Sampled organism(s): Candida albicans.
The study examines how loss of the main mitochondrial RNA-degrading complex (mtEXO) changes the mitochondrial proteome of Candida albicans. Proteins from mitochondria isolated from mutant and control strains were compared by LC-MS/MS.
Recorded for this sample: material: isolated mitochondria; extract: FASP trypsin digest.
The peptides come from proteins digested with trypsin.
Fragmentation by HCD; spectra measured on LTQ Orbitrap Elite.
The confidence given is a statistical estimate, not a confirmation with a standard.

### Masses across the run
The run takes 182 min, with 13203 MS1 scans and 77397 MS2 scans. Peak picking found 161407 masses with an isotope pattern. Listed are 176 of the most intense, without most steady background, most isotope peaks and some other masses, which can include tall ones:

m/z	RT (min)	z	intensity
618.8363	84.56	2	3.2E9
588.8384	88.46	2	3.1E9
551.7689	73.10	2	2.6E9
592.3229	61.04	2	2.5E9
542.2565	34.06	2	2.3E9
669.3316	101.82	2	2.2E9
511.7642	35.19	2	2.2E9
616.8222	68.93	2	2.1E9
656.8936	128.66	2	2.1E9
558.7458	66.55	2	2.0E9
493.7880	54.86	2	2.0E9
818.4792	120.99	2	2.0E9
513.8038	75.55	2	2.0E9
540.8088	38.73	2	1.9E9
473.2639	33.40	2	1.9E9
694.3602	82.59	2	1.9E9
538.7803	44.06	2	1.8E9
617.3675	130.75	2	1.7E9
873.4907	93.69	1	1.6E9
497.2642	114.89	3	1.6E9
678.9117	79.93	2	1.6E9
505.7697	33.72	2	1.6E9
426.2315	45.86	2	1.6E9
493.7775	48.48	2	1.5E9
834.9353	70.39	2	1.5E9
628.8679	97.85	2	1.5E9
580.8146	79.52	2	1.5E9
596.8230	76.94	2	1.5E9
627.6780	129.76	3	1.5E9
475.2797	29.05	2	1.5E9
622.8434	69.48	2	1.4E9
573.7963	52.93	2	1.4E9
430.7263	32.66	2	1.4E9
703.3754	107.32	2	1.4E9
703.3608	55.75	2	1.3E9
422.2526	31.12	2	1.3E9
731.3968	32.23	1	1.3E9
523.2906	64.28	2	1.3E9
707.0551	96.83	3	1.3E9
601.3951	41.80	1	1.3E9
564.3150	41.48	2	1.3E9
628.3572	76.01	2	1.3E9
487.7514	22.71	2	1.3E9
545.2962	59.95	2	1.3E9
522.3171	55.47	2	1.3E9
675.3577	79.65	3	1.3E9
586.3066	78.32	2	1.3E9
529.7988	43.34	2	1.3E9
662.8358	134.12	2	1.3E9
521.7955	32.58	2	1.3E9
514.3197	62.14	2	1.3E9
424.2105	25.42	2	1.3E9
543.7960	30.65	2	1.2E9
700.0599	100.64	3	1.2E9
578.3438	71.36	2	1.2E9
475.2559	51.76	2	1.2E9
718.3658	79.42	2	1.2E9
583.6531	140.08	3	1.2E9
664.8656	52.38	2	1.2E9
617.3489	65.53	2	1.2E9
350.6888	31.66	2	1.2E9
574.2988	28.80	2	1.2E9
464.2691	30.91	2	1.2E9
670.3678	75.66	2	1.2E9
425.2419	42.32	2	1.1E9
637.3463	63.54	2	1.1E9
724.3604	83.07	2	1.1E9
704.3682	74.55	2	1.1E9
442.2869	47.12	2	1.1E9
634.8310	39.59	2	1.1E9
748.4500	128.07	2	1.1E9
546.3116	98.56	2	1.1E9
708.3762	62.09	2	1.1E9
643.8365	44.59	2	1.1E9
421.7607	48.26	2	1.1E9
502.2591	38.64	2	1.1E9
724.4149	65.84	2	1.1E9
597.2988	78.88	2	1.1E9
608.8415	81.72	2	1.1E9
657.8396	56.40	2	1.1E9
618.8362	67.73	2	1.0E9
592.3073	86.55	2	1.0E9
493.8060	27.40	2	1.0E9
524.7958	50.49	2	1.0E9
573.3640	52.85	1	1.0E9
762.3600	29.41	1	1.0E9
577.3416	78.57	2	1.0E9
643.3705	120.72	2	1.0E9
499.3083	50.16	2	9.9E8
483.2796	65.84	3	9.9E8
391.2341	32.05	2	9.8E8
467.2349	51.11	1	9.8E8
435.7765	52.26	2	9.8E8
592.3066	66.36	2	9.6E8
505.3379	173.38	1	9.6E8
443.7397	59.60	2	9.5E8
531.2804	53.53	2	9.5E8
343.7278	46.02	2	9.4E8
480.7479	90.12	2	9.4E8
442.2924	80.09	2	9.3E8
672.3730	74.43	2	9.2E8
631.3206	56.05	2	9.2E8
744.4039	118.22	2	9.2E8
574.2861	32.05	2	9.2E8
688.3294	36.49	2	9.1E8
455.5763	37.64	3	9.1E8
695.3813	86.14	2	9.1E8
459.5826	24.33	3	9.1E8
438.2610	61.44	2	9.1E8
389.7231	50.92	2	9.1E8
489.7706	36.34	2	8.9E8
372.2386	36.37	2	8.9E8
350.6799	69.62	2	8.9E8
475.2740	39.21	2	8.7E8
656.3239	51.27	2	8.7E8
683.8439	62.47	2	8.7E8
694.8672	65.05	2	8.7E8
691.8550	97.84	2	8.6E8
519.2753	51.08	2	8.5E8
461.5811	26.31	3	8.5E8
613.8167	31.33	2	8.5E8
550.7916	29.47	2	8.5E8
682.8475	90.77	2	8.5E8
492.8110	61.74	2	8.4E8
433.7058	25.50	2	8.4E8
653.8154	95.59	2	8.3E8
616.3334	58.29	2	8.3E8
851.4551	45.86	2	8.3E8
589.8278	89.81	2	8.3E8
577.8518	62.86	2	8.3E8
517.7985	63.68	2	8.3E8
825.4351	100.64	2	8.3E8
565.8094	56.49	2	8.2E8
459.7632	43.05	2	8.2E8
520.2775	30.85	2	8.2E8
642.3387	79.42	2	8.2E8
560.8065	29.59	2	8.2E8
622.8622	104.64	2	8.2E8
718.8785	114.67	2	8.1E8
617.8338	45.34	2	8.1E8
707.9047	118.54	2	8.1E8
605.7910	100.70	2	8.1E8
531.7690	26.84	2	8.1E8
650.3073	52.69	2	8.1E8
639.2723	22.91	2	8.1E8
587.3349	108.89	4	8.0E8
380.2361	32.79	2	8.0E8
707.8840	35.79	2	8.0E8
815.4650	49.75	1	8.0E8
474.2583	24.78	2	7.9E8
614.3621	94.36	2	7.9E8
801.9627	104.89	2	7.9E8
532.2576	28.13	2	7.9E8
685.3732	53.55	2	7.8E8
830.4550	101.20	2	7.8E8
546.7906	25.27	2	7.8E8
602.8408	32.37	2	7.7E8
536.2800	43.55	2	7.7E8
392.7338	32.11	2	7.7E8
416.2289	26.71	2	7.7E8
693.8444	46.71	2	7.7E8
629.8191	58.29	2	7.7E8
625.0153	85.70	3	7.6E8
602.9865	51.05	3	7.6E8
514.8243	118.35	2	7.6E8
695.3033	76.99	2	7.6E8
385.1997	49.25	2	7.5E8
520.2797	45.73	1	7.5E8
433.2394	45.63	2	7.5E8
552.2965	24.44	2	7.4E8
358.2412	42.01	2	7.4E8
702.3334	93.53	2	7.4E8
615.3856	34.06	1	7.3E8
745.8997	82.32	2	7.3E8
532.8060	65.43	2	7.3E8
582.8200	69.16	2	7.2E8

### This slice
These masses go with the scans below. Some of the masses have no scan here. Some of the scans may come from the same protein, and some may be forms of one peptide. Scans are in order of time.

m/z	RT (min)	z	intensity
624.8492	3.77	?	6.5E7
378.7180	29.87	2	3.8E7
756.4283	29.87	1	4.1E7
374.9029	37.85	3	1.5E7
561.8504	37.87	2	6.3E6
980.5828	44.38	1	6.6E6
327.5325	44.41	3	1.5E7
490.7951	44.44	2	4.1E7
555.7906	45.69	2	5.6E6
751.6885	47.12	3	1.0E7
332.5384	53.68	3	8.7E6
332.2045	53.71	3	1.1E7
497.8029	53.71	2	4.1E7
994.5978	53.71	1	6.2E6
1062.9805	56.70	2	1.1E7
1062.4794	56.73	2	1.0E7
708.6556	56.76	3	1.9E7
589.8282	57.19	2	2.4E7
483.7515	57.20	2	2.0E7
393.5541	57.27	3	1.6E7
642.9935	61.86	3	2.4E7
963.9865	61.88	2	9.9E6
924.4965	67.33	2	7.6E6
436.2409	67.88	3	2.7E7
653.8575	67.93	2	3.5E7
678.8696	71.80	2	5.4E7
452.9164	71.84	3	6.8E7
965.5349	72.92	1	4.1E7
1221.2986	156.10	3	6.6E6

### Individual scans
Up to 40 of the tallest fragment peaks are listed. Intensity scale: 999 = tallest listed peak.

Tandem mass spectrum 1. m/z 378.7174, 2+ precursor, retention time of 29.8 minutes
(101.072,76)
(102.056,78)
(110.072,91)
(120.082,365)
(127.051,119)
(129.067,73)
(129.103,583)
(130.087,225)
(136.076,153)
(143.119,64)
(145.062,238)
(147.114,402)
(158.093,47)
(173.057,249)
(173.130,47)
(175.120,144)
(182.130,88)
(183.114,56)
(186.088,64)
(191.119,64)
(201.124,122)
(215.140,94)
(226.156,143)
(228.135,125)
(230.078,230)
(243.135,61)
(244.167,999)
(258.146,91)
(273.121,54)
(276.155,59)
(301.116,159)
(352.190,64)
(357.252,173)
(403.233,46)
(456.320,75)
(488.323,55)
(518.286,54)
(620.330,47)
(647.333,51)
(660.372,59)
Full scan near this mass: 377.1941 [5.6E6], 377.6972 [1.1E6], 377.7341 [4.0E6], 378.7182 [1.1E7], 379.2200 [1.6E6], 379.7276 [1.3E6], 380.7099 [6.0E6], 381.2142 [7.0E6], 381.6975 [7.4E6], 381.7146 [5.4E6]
Peptide call: DGGAVIPK
P(correct): 99%
From: S-adenosylmethionine synthase (sam2, G1UAC4)
Peak identities:
147.114	y1 +K
244.167	y2 +P
357.252	y3 +I
456.320	y4 +V
173.057	b2 +DG
230.078	b3 +G
301.116	b4 +A
129.103	y1-H2O
130.087	y1-NH3
226.156	y2-H2O
145.062	a2
273.121	a4
101.072	internal GA-CO
129.067	internal GA
186.088	internal GGA
228.135	internal GAV

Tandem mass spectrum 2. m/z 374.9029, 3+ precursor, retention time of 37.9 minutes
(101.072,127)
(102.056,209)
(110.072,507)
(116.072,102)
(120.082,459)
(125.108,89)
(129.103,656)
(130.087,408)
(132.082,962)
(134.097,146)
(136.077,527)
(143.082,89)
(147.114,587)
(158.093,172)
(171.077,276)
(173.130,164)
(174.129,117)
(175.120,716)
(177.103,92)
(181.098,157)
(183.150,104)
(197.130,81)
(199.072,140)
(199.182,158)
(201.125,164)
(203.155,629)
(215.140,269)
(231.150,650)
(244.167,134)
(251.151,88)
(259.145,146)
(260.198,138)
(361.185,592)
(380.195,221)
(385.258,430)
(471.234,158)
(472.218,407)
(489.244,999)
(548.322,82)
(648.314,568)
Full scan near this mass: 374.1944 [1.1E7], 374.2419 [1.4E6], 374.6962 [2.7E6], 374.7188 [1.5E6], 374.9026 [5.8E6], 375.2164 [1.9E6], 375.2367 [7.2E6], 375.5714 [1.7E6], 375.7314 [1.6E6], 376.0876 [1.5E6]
Peptide call: KEIIEHIIK
P(correct): 90%
From: S-adenosylmethionine synthase (sam2, G1UAC4)
Peak identities:
147.114	y1 +K
260.198	y2 +I
129.103	y1-H2O
130.087	y1-NH3
102.056	immonium E
110.072	immonium H

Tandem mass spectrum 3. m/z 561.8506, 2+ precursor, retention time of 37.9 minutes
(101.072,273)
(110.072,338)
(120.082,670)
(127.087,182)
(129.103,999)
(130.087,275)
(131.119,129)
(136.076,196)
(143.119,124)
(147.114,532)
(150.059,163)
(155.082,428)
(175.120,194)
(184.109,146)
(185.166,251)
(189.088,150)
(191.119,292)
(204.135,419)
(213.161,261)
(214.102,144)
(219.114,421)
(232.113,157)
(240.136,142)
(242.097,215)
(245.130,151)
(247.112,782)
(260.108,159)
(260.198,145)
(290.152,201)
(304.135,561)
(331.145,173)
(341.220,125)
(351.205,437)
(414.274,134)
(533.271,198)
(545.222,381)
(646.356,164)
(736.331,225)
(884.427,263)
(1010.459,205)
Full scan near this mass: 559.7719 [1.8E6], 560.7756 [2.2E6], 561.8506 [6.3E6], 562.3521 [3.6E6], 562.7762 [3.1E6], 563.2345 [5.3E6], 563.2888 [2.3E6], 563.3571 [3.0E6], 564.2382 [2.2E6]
Peptide call: KEIIEHIIK
P(correct): 90%
From: S-adenosylmethionine synthase (sam2, G1UAC4)
Peak identities:
147.114	y1 +K
260.198	y2 +I
129.103	y1-H2O
130.087	y1-NH3
240.136	b2-H2O
110.072	immonium H

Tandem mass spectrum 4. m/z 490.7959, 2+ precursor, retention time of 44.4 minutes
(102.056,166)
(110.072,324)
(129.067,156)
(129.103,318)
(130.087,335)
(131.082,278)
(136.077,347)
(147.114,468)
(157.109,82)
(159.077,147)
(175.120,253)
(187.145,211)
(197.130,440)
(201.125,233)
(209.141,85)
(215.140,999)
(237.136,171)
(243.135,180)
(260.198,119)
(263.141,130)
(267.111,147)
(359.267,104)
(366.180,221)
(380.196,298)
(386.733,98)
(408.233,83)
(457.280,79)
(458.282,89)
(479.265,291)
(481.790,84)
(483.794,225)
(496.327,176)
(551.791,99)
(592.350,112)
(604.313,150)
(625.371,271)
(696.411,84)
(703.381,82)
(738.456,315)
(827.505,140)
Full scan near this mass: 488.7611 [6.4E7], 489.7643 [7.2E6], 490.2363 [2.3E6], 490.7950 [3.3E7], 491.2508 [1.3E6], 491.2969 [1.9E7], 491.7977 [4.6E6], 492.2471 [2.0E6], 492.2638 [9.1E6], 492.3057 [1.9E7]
Peptide call: EIIEHVIK
P(correct): 99%
From: a variant or close relative of S-adenosylmethionine synthase (sam2, G1UAC4)
Peak identities:
147.114	y1 +K
260.198	y2 +I
359.267	y3 +V
496.327	y4 +H
625.371	y5 +E
738.456	y6 +I
243.135	b2 +EI
129.103	y1-H2O
130.087	y1-NH3
604.313	b5-H2O
703.381	b6-H2O
102.056	a1
215.140	a2
481.790	prec-H2O²⁺
209.141	internal HV-CO
237.136	internal HV
267.111	internal EH
366.180	internal EHV
380.196	internal IEH
479.265	internal IEHV
110.072	immonium H

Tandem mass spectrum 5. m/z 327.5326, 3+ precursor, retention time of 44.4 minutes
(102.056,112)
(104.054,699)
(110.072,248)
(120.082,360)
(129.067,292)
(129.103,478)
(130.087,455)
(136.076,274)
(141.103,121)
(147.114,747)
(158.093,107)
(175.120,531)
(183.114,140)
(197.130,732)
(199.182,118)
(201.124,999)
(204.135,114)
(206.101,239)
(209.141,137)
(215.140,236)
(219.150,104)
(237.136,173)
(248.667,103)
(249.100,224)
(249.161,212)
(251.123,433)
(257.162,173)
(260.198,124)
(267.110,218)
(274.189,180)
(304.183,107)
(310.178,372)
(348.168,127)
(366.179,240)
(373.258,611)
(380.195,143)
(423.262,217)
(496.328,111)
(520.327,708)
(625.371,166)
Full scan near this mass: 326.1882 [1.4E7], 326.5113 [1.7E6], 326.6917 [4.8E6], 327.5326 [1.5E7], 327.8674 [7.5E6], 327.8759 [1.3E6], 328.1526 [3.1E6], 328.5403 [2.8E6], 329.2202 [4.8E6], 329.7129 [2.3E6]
Same neutral mass as scan 4, at another charge and at about the same time. The peaks in common include scan 4's y1, y2, y4 and y5.
Peptide call: EIIEHVIK
P(correct): 99%
From: a variant or close relative of S-adenosylmethionine synthase (sam2, G1UAC4)
Peak identities:
147.114	y1 +K
260.198	y2 +I
496.328	y4 +HV
248.667	y4²⁺
625.371	y5 +E
129.103	y1-H2O
130.087	y1-NH3
304.183	y5-H2O²⁺
102.056	a1
215.140	a2
348.168	internal EHV-H2O
366.179	internal EHV
380.195	internal IEH
110.072	immonium H

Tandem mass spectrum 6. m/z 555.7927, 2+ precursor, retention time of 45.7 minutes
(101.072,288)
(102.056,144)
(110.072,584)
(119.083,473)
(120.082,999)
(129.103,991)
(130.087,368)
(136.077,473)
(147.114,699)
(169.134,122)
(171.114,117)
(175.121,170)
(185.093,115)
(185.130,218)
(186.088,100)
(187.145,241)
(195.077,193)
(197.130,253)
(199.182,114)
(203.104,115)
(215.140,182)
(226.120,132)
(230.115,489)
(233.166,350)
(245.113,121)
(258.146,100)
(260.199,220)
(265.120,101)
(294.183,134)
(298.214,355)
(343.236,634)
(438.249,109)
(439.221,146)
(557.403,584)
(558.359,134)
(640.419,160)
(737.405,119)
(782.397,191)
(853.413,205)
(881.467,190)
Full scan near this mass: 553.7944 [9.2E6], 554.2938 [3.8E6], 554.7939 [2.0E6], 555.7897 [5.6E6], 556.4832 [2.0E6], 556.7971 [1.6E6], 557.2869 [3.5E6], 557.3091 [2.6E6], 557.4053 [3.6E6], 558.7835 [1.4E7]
Peptide call: TQVTIEYEK
P(correct): 99%
From: S-adenosylmethionine synthase (sam2, G1UAC4)
Peak identities:
147.114	y1 +K
439.221	y3 +YE
782.397	y6 +TIE
881.467	y7 +V
230.115	b2 +TQ
129.103	y1-H2O
130.087	y1-NH3
258.146	y2-H2O
101.072	immonium Q
102.056	immonium E
136.077	immonium Y

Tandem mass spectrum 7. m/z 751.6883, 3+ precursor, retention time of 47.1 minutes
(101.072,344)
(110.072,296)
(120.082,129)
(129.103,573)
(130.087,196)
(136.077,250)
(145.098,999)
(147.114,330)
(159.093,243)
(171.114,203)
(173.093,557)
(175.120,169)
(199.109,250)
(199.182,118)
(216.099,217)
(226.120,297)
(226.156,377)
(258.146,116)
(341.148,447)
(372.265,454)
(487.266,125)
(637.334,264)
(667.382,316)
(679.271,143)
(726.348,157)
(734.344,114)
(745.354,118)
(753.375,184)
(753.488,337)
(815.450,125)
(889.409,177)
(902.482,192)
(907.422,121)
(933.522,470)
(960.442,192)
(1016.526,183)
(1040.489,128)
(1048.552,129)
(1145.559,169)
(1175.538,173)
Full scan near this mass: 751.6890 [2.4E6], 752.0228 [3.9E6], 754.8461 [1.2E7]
Peptide call: TASYGHFTNQENSWEQPKK picked at isotope +1
P(correct): 90%
From: S-adenosylmethionine synthase (sam2, G1UAC4)
Peak identities:
147.114	y1 +K
372.265	y3 +PK
815.450	y6 +WEQ
902.482	y7 +S
1016.526	y8 +N
1145.559	y9 +E
1040.489	y17²⁺
173.093	b2 +TA
129.103	y1-H2O
130.087	y1-NH3
145.098	a2
745.354	prec-H2O³⁺
216.099	internal TN
226.120	internal QP
226.156	internal PK
101.072	immonium Q
110.072	immonium H
120.082	immonium F
136.077	immonium Y
159.093	immonium W

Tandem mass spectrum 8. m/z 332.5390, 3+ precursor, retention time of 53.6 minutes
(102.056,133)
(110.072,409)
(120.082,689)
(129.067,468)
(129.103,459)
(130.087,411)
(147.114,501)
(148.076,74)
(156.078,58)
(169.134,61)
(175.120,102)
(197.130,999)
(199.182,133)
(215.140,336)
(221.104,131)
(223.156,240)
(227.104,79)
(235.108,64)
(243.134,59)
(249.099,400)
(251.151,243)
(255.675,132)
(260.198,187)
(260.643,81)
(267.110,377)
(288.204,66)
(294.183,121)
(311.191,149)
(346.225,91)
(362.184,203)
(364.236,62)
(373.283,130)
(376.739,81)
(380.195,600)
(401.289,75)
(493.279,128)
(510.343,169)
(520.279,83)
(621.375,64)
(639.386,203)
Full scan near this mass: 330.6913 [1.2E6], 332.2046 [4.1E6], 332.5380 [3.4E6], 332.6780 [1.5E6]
Peptide call: EIIEHIIK picked at isotope +1
P(correct): 99%
From: S-adenosylmethionine synthase (sam2, G1UAC4)
Peak identities:
147.114	y1 +K
260.198	y2 +I
373.283	y3 +I
510.343	y4 +H
255.675	y4²⁺
639.386	y5 +E
376.739	y6²⁺ +I
243.134	b2 +EI
129.103	y1-H2O
130.087	y1-NH3
621.375	y5-H2O
311.191	y5-H2O²⁺
102.056	a1
215.140	a2
362.184	internal IEH-H2O
364.236	internal HII
380.195	internal IEH
493.279	internal IIEH
110.072	immonium H

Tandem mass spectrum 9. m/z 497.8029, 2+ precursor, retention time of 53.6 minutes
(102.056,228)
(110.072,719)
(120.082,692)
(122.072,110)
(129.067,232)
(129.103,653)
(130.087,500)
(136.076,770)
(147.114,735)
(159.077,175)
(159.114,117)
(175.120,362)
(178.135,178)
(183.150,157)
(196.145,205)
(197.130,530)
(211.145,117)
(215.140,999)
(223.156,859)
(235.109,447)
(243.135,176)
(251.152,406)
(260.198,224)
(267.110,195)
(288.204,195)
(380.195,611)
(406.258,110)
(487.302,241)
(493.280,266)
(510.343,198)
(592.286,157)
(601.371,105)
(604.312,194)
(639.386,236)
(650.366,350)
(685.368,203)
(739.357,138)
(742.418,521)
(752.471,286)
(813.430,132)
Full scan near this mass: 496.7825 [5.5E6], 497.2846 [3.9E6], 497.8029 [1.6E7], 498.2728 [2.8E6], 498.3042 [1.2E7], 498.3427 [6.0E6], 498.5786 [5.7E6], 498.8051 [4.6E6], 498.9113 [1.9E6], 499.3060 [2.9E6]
Peptide call: EIIEHIIK
P(correct): 99%
From: S-adenosylmethionine synthase (sam2, G1UAC4)
Peak identities:
147.114	y1 +K
260.198	y2 +I
510.343	y4 +HI
639.386	y5 +E
752.471	y6 +I
243.135	b2 +EI
129.103	y1-H2O
130.087	y1-NH3
604.312	b5-H2O
102.056	a1
215.140	a2
380.195	internal IEH
493.280	internal IIEH
110.072	immonium H

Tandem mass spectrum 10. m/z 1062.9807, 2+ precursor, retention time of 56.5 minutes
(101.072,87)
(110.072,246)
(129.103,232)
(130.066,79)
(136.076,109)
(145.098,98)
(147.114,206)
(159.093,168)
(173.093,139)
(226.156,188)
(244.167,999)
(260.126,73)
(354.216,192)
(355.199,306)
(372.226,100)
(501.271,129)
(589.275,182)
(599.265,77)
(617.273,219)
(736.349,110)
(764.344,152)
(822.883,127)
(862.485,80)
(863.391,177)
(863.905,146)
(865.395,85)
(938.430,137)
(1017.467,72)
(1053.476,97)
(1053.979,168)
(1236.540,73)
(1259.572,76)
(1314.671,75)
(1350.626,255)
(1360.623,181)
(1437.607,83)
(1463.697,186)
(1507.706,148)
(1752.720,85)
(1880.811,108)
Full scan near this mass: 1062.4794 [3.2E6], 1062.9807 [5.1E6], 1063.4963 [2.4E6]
Peptide call: TASYGHFTNQENSWEQPK picked at isotope +1
P(correct): 99%
From: S-adenosylmethionine synthase (sam2, G1UAC4)
Peak identities:
147.114	y1 +K
244.167	y2 +P
372.226	y3 +Q
501.271	y4 +E
1017.467	y8
1259.572	y10 +NQ
1360.623	y11 +T
1507.706	y12 +F
822.883	y13²⁺ +H
173.093	b2 +TA
260.126	b3 +S
617.273	b6 +YGH
764.344	b7 +F
865.395	b8 +T
1236.540	b11 +NQE
1437.607	b13 +NS
1752.720	b15 +WE
1880.811	b16 +Q
129.103	y1-H2O
226.156	y2-H2O
354.216	y3-H2O
355.199	y3-NH3
599.265	b6-H2O
145.098	a2
589.275	a6
736.349	a7
1053.476	prec-H2O²⁺
1053.979	prec-NH3²⁺
101.072	immonium Q
110.072	immonium H
136.076	immonium Y
159.093	immonium W

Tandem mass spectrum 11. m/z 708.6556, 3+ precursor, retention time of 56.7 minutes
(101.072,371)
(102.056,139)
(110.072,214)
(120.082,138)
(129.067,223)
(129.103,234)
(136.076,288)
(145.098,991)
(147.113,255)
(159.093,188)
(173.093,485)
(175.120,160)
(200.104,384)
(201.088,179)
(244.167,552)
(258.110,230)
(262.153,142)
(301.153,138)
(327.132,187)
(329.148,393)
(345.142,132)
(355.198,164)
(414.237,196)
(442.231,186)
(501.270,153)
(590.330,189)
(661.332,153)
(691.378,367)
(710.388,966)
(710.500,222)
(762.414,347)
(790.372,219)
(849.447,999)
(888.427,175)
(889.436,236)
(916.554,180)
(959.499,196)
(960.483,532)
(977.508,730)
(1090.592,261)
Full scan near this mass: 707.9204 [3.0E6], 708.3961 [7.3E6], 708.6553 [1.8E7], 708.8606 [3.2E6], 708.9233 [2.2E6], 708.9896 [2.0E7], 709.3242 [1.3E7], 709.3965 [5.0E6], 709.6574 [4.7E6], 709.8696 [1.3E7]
Peptide call: TASYGHFTNQENSWEQPK
P(correct): 90%
From: S-adenosylmethionine synthase (sam2, G1UAC4)
Peak identities:
147.113	y1 +K
244.167	y2 +P
501.270	y4 +EQ
888.427	y7 +NSW
173.093	b2 +TA
129.103	y1-H2O
355.198	y3-NH3
145.098	a2
101.072	immonium Q
102.056	immonium E
110.072	immonium H
120.082	immonium F
136.076	immonium Y
159.093	immonium W

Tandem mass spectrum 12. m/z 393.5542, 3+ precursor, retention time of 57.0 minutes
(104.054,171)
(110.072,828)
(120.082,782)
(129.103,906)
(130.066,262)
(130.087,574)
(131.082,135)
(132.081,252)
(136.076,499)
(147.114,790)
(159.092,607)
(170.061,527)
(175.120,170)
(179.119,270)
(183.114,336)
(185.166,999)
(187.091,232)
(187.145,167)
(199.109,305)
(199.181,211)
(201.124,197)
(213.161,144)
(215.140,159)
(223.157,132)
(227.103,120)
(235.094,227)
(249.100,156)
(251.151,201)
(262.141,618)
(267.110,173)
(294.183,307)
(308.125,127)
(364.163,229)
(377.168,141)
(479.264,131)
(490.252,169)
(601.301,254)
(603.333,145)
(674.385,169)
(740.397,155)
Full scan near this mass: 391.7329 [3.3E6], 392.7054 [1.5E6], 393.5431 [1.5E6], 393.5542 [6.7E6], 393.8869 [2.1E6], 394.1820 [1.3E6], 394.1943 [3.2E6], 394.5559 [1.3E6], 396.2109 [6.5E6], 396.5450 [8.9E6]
Peptide call: VIPEHLLDDK
P(correct): 99%
From: S-adenosylmethionine synthase (sam2, G1UAC4)
Peak identities:
147.114	y1 +K
262.141	y2 +D
377.168	y3 +D
490.252	y4 +L
603.333	y5 +L
740.397	y6 +H
213.161	b2 +VI
129.103	y1-H2O
130.087	y1-NH3
185.166	a2
364.163	internal PEH
479.264	internal HLLD
110.072	immonium H

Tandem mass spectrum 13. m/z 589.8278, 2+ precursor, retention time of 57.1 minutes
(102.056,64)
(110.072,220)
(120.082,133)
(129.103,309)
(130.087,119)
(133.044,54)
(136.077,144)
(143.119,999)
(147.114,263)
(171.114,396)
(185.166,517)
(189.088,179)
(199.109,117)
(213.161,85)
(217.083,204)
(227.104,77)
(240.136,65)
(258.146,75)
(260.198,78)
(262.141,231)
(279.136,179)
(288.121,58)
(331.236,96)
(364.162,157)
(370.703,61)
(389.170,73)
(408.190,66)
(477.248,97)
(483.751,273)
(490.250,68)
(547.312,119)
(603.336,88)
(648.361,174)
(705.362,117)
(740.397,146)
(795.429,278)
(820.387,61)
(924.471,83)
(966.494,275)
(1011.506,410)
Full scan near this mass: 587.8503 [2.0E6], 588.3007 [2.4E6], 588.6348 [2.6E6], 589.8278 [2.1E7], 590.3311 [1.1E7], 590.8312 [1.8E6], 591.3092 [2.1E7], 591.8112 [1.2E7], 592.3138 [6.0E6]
Same neutral mass as scan 12, in a different charge state and at about the same time. Recurring here: scan 12's b2, y1, y2, y4, y5 and y6.
Peptide call: VIPEHLLDDK
P(correct): 99%
From: S-adenosylmethionine synthase (sam2, G1UAC4)
Peak identities:
147.114	y1 +K
262.141	y2 +D
490.250	y4 +LD
603.336	y5 +L
740.397	y6 +H
370.703	y6²⁺
966.494	y8 +PE
483.751	y8²⁺
213.161	b2 +VI
129.103	y1-H2O
130.087	y1-NH3
185.166	a2
364.162	internal PEH
477.248	internal IPEH
705.362	internal PEHLLD
102.056	immonium E
110.072	immonium H

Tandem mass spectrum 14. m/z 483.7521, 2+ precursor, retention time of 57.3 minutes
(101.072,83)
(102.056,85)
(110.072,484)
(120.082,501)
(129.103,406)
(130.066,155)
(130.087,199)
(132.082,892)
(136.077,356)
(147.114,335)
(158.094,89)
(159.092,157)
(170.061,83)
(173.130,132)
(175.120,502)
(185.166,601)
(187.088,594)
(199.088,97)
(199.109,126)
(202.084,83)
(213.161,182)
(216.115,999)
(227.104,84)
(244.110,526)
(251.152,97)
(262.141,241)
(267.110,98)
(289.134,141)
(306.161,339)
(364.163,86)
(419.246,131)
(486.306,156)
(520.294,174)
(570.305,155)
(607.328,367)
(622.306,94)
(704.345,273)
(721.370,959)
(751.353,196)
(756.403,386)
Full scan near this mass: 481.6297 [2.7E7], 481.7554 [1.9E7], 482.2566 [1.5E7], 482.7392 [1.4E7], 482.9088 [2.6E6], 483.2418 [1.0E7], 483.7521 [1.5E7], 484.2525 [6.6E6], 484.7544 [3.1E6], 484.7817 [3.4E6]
Peptide call: PEHLLDDK
P(correct): 50%
From: S-adenosylmethionine synthase (sam2, G1UAC4), if the peptide is right
Peak identities:
147.114	y1 +K
262.141	y2 +D
227.104	b2 +PE
364.163	b3 +H
129.103	y1-H2O
130.087	y1-NH3
199.109	a2
102.056	immonium E
110.072	immonium H

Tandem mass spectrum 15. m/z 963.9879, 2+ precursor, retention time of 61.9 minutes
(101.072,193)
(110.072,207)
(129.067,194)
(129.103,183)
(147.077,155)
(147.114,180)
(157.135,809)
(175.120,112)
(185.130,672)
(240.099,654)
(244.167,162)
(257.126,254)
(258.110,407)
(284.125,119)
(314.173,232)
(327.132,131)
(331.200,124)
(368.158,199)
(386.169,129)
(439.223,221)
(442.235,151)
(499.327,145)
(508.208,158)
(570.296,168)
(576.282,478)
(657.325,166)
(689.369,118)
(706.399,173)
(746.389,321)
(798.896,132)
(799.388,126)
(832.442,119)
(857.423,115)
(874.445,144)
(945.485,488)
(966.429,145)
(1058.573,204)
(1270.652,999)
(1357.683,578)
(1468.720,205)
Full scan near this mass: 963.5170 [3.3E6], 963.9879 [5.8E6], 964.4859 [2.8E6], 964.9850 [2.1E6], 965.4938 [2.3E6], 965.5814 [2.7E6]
Peptide call: AIEQQSPDIAQGLHYEK
P(correct): 99%
From: S-adenosylmethionine synthase (sam2, G1UAC4)
Peak identities:
147.114	y1 +K
439.223	y3 +YE
576.282	y4 +H
689.369	y5 +L
746.389	y6 +G
874.445	y7 +Q
945.485	y8 +A
1058.573	y9 +I
1270.652	y11 +PD
1357.683	y12 +S
185.130	b2 +AI
314.173	b3 +E
442.235	b4 +Q
570.296	b5 +Q
657.325	b6 +S
129.103	y1-H2O
857.423	y7-NH3
1468.720	y13-NH3
798.896	y14-NH3²⁺
157.135	a2
240.099	internal EQ-H2O
257.126	internal QQ
258.110	internal EQ
368.158	internal EQQ-H2O
386.169	internal EQQ
101.072	immonium Q
110.072	immonium H

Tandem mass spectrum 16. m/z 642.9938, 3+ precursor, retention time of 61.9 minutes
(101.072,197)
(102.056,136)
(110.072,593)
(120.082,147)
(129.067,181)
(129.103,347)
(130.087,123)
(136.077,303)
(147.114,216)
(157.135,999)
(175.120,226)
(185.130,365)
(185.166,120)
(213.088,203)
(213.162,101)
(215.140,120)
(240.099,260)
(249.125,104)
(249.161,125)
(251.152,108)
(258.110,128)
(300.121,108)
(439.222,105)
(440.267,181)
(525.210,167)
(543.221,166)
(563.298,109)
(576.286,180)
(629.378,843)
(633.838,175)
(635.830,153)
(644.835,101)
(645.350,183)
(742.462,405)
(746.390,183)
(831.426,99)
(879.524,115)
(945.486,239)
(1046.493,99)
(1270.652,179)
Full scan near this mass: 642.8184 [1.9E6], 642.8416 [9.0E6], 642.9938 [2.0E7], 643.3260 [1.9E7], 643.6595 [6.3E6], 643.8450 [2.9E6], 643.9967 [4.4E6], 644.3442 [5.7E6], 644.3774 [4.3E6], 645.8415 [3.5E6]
Same neutral mass as scan 15, in a different charge state and at about the same time. The peaks in common include scan 15's b2, y1, y3, y4, y6, y8 and y11.
Peptide call: AIEQQSPDIAQGLHYEK
P(correct): 90%
From: S-adenosylmethionine synthase (sam2, G1UAC4)
Peak identities:
147.114	y1 +K
439.222	y3 +YE
576.286	y4 +H
746.390	y6 +GL
945.486	y8 +AQ
1270.652	y11 +PDI
635.830	y11²⁺
185.130	b2 +AI
129.103	y1-H2O
130.087	y1-NH3
157.135	a2
213.088	internal PD
240.099	internal EQ-H2O
251.152	internal LH
258.110	internal EQ
300.121	internal SPD
101.072	immonium Q
102.056	immonium E
110.072	immonium H
136.077	immonium Y

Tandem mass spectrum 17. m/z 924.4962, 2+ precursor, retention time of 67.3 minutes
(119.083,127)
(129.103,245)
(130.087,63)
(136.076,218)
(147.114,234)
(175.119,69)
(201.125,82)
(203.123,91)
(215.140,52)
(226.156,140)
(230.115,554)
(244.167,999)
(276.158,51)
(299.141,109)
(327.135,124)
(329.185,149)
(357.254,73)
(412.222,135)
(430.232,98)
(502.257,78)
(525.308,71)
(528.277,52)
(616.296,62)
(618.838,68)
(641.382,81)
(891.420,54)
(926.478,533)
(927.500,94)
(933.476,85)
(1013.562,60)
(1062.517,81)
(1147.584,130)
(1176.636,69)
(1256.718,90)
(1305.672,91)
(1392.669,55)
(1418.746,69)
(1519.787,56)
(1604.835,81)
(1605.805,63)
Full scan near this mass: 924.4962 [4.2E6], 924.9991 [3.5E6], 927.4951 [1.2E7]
Against scan 6, this peptide measures about 737.41 Da heavier. Shared peaks include that scan's b2 and y1. Moved by the same mass: that scan's y3 to 1176.636 (y11 here), y6 to 1519.787 (y14 here).
Peptide call: TQVTIEYEKDGGAVIPK
P(correct): 99%
From: S-adenosylmethionine synthase (sam2, G1UAC4)
Peak identities:
147.114	y1 +K
244.167	y2 +P
357.254	y3 +I
1013.562	y10
1176.636	y11 +Y
1305.672	y12 +E
1418.746	y13 +I
1519.787	y14 +T
230.115	b2 +TQ
329.185	b3 +V
430.232	b4 +T
1392.669	b13
1604.835	b15 +VI
129.103	y1-H2O
130.087	y1-NH3
226.156	y2-H2O
412.222	b4-H2O
525.308	b5-H2O
201.125	internal VT
215.140	internal TI
136.076	immonium Y

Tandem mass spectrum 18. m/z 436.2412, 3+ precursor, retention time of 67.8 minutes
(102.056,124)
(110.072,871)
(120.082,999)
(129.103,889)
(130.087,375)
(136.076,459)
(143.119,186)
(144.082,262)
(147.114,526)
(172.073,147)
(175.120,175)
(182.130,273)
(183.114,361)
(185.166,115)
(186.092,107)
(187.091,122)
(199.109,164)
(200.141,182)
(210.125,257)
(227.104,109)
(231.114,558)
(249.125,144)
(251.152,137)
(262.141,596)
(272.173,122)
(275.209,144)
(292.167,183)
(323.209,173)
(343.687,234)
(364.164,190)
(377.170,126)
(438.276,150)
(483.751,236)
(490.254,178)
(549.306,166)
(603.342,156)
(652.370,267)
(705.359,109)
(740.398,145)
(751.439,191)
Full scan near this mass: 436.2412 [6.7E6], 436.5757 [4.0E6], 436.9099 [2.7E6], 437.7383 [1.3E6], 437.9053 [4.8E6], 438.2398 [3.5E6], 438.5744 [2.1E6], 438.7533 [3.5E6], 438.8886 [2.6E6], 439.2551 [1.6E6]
Compared with scan 13, this peptide measures about 128.06 Da heavier. Shared peaks include scan 13's y1, y2, y4, y5, y6 and y8²⁺.
Peptide call: QVIPEHLLDDK
P(correct): 99%
From: S-adenosylmethionine synthase (sam2, G1UAC4)
Peak identities:
147.114	y1 +K
262.141	y2 +D
377.170	y3 +D
490.254	y4 +L
603.342	y5 +L
740.398	y6 +H
483.751	y8²⁺ +PE
438.276	b4
129.103	y1-H2O
130.087	y1-NH3
210.125	b2-H2O
323.209	b3-H2O
549.306	b5-H2O
343.687	b6-H2O²⁺
200.141	a2
199.109	internal PE-CO
227.104	internal PE
251.152	internal HL
364.164	internal PEH
705.359	internal PEHLLD
102.056	immonium E
110.072	immonium H

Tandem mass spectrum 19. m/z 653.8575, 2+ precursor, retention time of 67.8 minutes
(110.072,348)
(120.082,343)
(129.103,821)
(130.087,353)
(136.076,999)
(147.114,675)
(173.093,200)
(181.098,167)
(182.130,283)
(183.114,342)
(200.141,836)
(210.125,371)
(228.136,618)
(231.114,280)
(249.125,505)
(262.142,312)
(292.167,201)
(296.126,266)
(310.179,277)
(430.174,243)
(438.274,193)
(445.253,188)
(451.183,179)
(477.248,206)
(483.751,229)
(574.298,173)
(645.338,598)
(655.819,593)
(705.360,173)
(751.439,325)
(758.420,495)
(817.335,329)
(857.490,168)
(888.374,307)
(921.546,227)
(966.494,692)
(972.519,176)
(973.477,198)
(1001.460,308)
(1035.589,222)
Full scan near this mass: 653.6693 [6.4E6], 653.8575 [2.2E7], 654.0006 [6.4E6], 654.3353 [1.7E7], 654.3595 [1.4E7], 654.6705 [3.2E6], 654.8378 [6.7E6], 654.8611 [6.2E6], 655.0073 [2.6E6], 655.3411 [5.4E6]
Same neutral mass as scan 18, in a different charge state and at about the same time. Recurring here: scan 18's b4, y1, y2 and y8²⁺.
Peptide call: QVIPEHLLDDK
P(correct): 99%
From: S-adenosylmethionine synthase (sam2, G1UAC4)
Peak identities:
147.114	y1 +K
262.142	y2 +D
966.494	y8
483.751	y8²⁺
228.136	b2 +QV
438.274	b4 +IP
129.103	y1-H2O
130.087	y1-NH3
210.125	b2-H2O
200.141	a2
645.338	prec-NH3²⁺
477.248	internal IPEH
705.360	internal PEHLLD
110.072	immonium H
Apparently also in the isolation window: ATYDVIAEGNVR [z=2] - b2 173.093, y4 445.253, b4 451.183, y5 574.298, y7 758.420, y8 857.490, y9 972.519

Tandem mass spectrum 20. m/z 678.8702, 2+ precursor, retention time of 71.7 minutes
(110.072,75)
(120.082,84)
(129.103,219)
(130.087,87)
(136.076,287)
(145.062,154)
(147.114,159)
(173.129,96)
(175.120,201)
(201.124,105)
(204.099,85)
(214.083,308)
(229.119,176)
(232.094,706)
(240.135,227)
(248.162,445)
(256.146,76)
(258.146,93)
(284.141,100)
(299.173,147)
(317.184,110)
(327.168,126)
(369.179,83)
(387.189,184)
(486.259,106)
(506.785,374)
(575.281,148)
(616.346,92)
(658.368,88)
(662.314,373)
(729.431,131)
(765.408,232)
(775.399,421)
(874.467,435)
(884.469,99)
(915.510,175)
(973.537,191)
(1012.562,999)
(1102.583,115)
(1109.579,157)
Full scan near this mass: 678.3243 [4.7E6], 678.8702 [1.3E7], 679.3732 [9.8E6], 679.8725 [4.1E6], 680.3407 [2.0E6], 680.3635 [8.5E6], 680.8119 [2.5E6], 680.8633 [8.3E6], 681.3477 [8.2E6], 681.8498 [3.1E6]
Peptide call: SGSLPWLRPDTK
P(correct): 99%
From: S-adenosylmethionine synthase (sam2, G1UAC4)
Peak identities:
147.114	y1 +K
248.162	y2 +T
616.346	y5 +RPD
729.431	y6 +L
915.510	y7 +W
1012.562	y8 +P
506.785	y8²⁺
145.062	b2 +SG
232.094	b3 +S
1109.579	b10
129.103	y1-H2O
130.087	y1-NH3
214.083	b3-H2O
327.168	b4-H2O
204.099	a3
173.129	internal SL-CO
201.124	internal SL
240.135	internal GSL-H2O
256.146	internal PW-CO
258.146	internal GSL
284.141	internal PW
765.408	internal PWLRPD

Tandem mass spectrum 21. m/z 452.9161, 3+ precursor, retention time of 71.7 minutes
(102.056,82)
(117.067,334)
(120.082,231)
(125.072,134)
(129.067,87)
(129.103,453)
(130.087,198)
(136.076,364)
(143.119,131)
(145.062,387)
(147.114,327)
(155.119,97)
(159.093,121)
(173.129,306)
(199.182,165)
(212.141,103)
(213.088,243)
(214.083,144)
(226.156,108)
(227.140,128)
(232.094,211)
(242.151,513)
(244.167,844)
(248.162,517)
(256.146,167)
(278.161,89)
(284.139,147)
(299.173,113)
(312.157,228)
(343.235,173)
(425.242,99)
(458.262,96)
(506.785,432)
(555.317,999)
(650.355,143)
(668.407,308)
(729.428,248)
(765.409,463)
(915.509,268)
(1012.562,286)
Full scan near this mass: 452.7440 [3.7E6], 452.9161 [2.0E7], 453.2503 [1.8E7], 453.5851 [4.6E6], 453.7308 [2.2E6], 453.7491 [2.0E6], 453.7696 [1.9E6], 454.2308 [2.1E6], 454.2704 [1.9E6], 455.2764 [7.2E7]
Same neutral mass as scan 20, in a different charge state and at about the same time. Recurring here: that scan's b2, b3, y1, y2, y6, y7, y8 and y8²⁺.
Peptide call: SGSLPWLRPDTK
P(correct): 99%
From: S-adenosylmethionine synthase (sam2, G1UAC4)
Peak identities:
147.114	y1 +K
248.162	y2 +T
729.428	y6
915.509	y7 +W
458.262	y7²⁺
1012.562	y8 +P
506.785	y8²⁺
145.062	b2 +SG
232.094	b3 +S
129.103	y1-H2O
130.087	y1-NH3
214.083	b3-H2O
117.067	a2
765.409	internal PWLRPD
159.093	immonium W

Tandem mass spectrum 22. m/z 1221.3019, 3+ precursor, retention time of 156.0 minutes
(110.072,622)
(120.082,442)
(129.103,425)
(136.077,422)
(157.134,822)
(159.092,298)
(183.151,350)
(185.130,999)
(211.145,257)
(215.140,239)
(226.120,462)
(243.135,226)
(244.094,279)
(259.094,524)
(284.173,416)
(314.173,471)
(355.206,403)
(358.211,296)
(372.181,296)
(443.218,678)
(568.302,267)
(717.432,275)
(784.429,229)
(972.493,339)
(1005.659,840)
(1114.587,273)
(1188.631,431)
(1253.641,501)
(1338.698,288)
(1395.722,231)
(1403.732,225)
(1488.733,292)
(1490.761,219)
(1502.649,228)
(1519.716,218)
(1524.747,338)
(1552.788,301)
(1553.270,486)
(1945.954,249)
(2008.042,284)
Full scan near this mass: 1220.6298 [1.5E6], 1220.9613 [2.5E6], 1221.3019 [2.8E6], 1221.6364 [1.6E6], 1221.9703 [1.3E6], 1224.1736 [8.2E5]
Peptide call: ALEELGAGDQGIMFGYATDETDEKLPLTILLAHK picked at isotope +2
P(correct): 90%
From: S-adenosylmethionine synthase (sam2, G1UAC4)
Peak identities:
284.173	y2 +HK
355.206	y3 +A
1005.659	y9
1114.587	y20²⁺
1253.641	y22²⁺ +MF
1338.698	y24²⁺ +GI
1488.733	y27²⁺ +GDQ
1552.788	y29²⁺ +GA
185.130	b2 +AL
314.173	b3 +E
443.218	b4 +E
129.103	y1-H2O
157.134	a2
183.151	internal LP-CO
211.145	internal LP
215.140	internal LT
243.135	internal LE
244.094	internal DQ
259.094	internal EE
372.181	internal LEE
110.072	immonium H
120.082	immonium F
136.077	immonium Y

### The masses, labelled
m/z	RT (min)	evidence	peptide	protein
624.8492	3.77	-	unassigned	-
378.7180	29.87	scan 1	DGGAVIPK	sam2
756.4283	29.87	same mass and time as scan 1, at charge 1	DGGAVIPK	sam2
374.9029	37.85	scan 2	KEIIEHIIK	sam2
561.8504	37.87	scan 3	KEIIEHIIK	sam2
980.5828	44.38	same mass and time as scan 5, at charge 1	EIIEHVIK	a variant or close relative of sam2
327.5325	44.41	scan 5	EIIEHVIK	a variant or close relative of sam2
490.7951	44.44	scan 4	EIIEHVIK	a variant or close relative of sam2
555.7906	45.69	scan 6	TQVTIEYEK	sam2
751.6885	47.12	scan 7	TASYGHFTNQENSWEQPKK picked at isotope +1	sam2
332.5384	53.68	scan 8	EIIEHIIK picked at isotope +1	sam2
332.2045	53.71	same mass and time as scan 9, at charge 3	EIIEHIIK	sam2
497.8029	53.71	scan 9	EIIEHIIK	sam2
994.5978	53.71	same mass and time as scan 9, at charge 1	EIIEHIIK	sam2
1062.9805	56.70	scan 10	TASYGHFTNQENSWEQPK picked at isotope +1	sam2
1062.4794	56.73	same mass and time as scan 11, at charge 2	TASYGHFTNQENSWEQPK	sam2
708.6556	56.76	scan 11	TASYGHFTNQENSWEQPK	sam2
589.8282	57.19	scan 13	VIPEHLLDDK	sam2
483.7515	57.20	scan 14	PEHLLDDK (only a guess)	sam2, if the peptide is right
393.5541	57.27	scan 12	VIPEHLLDDK	sam2
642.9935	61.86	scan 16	AIEQQSPDIAQGLHYEK	sam2
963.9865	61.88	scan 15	AIEQQSPDIAQGLHYEK	sam2
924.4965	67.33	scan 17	TQVTIEYEKDGGAVIPK	sam2
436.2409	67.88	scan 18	QVIPEHLLDDK	sam2
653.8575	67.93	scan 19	QVIPEHLLDDK	sam2
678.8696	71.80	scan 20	SGSLPWLRPDTK	sam2
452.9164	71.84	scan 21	SGSLPWLRPDTK	sam2
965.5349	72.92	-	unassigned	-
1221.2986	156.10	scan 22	ALEELGAGDQGIMFGYATDETDEKLPLTILLAHK picked at isotope +2	sam2

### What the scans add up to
- Scans 1, 2, 3, 4, 5, 6, 7, 8, 9, 10, 11, 12, 13, 15, 16, 17, 18, 19, 20, 21 and 22: 13 peptides of S-adenosylmethionine synthase (sam2, G1UAC4) or of its close relatives. Scan 14 may belong here too.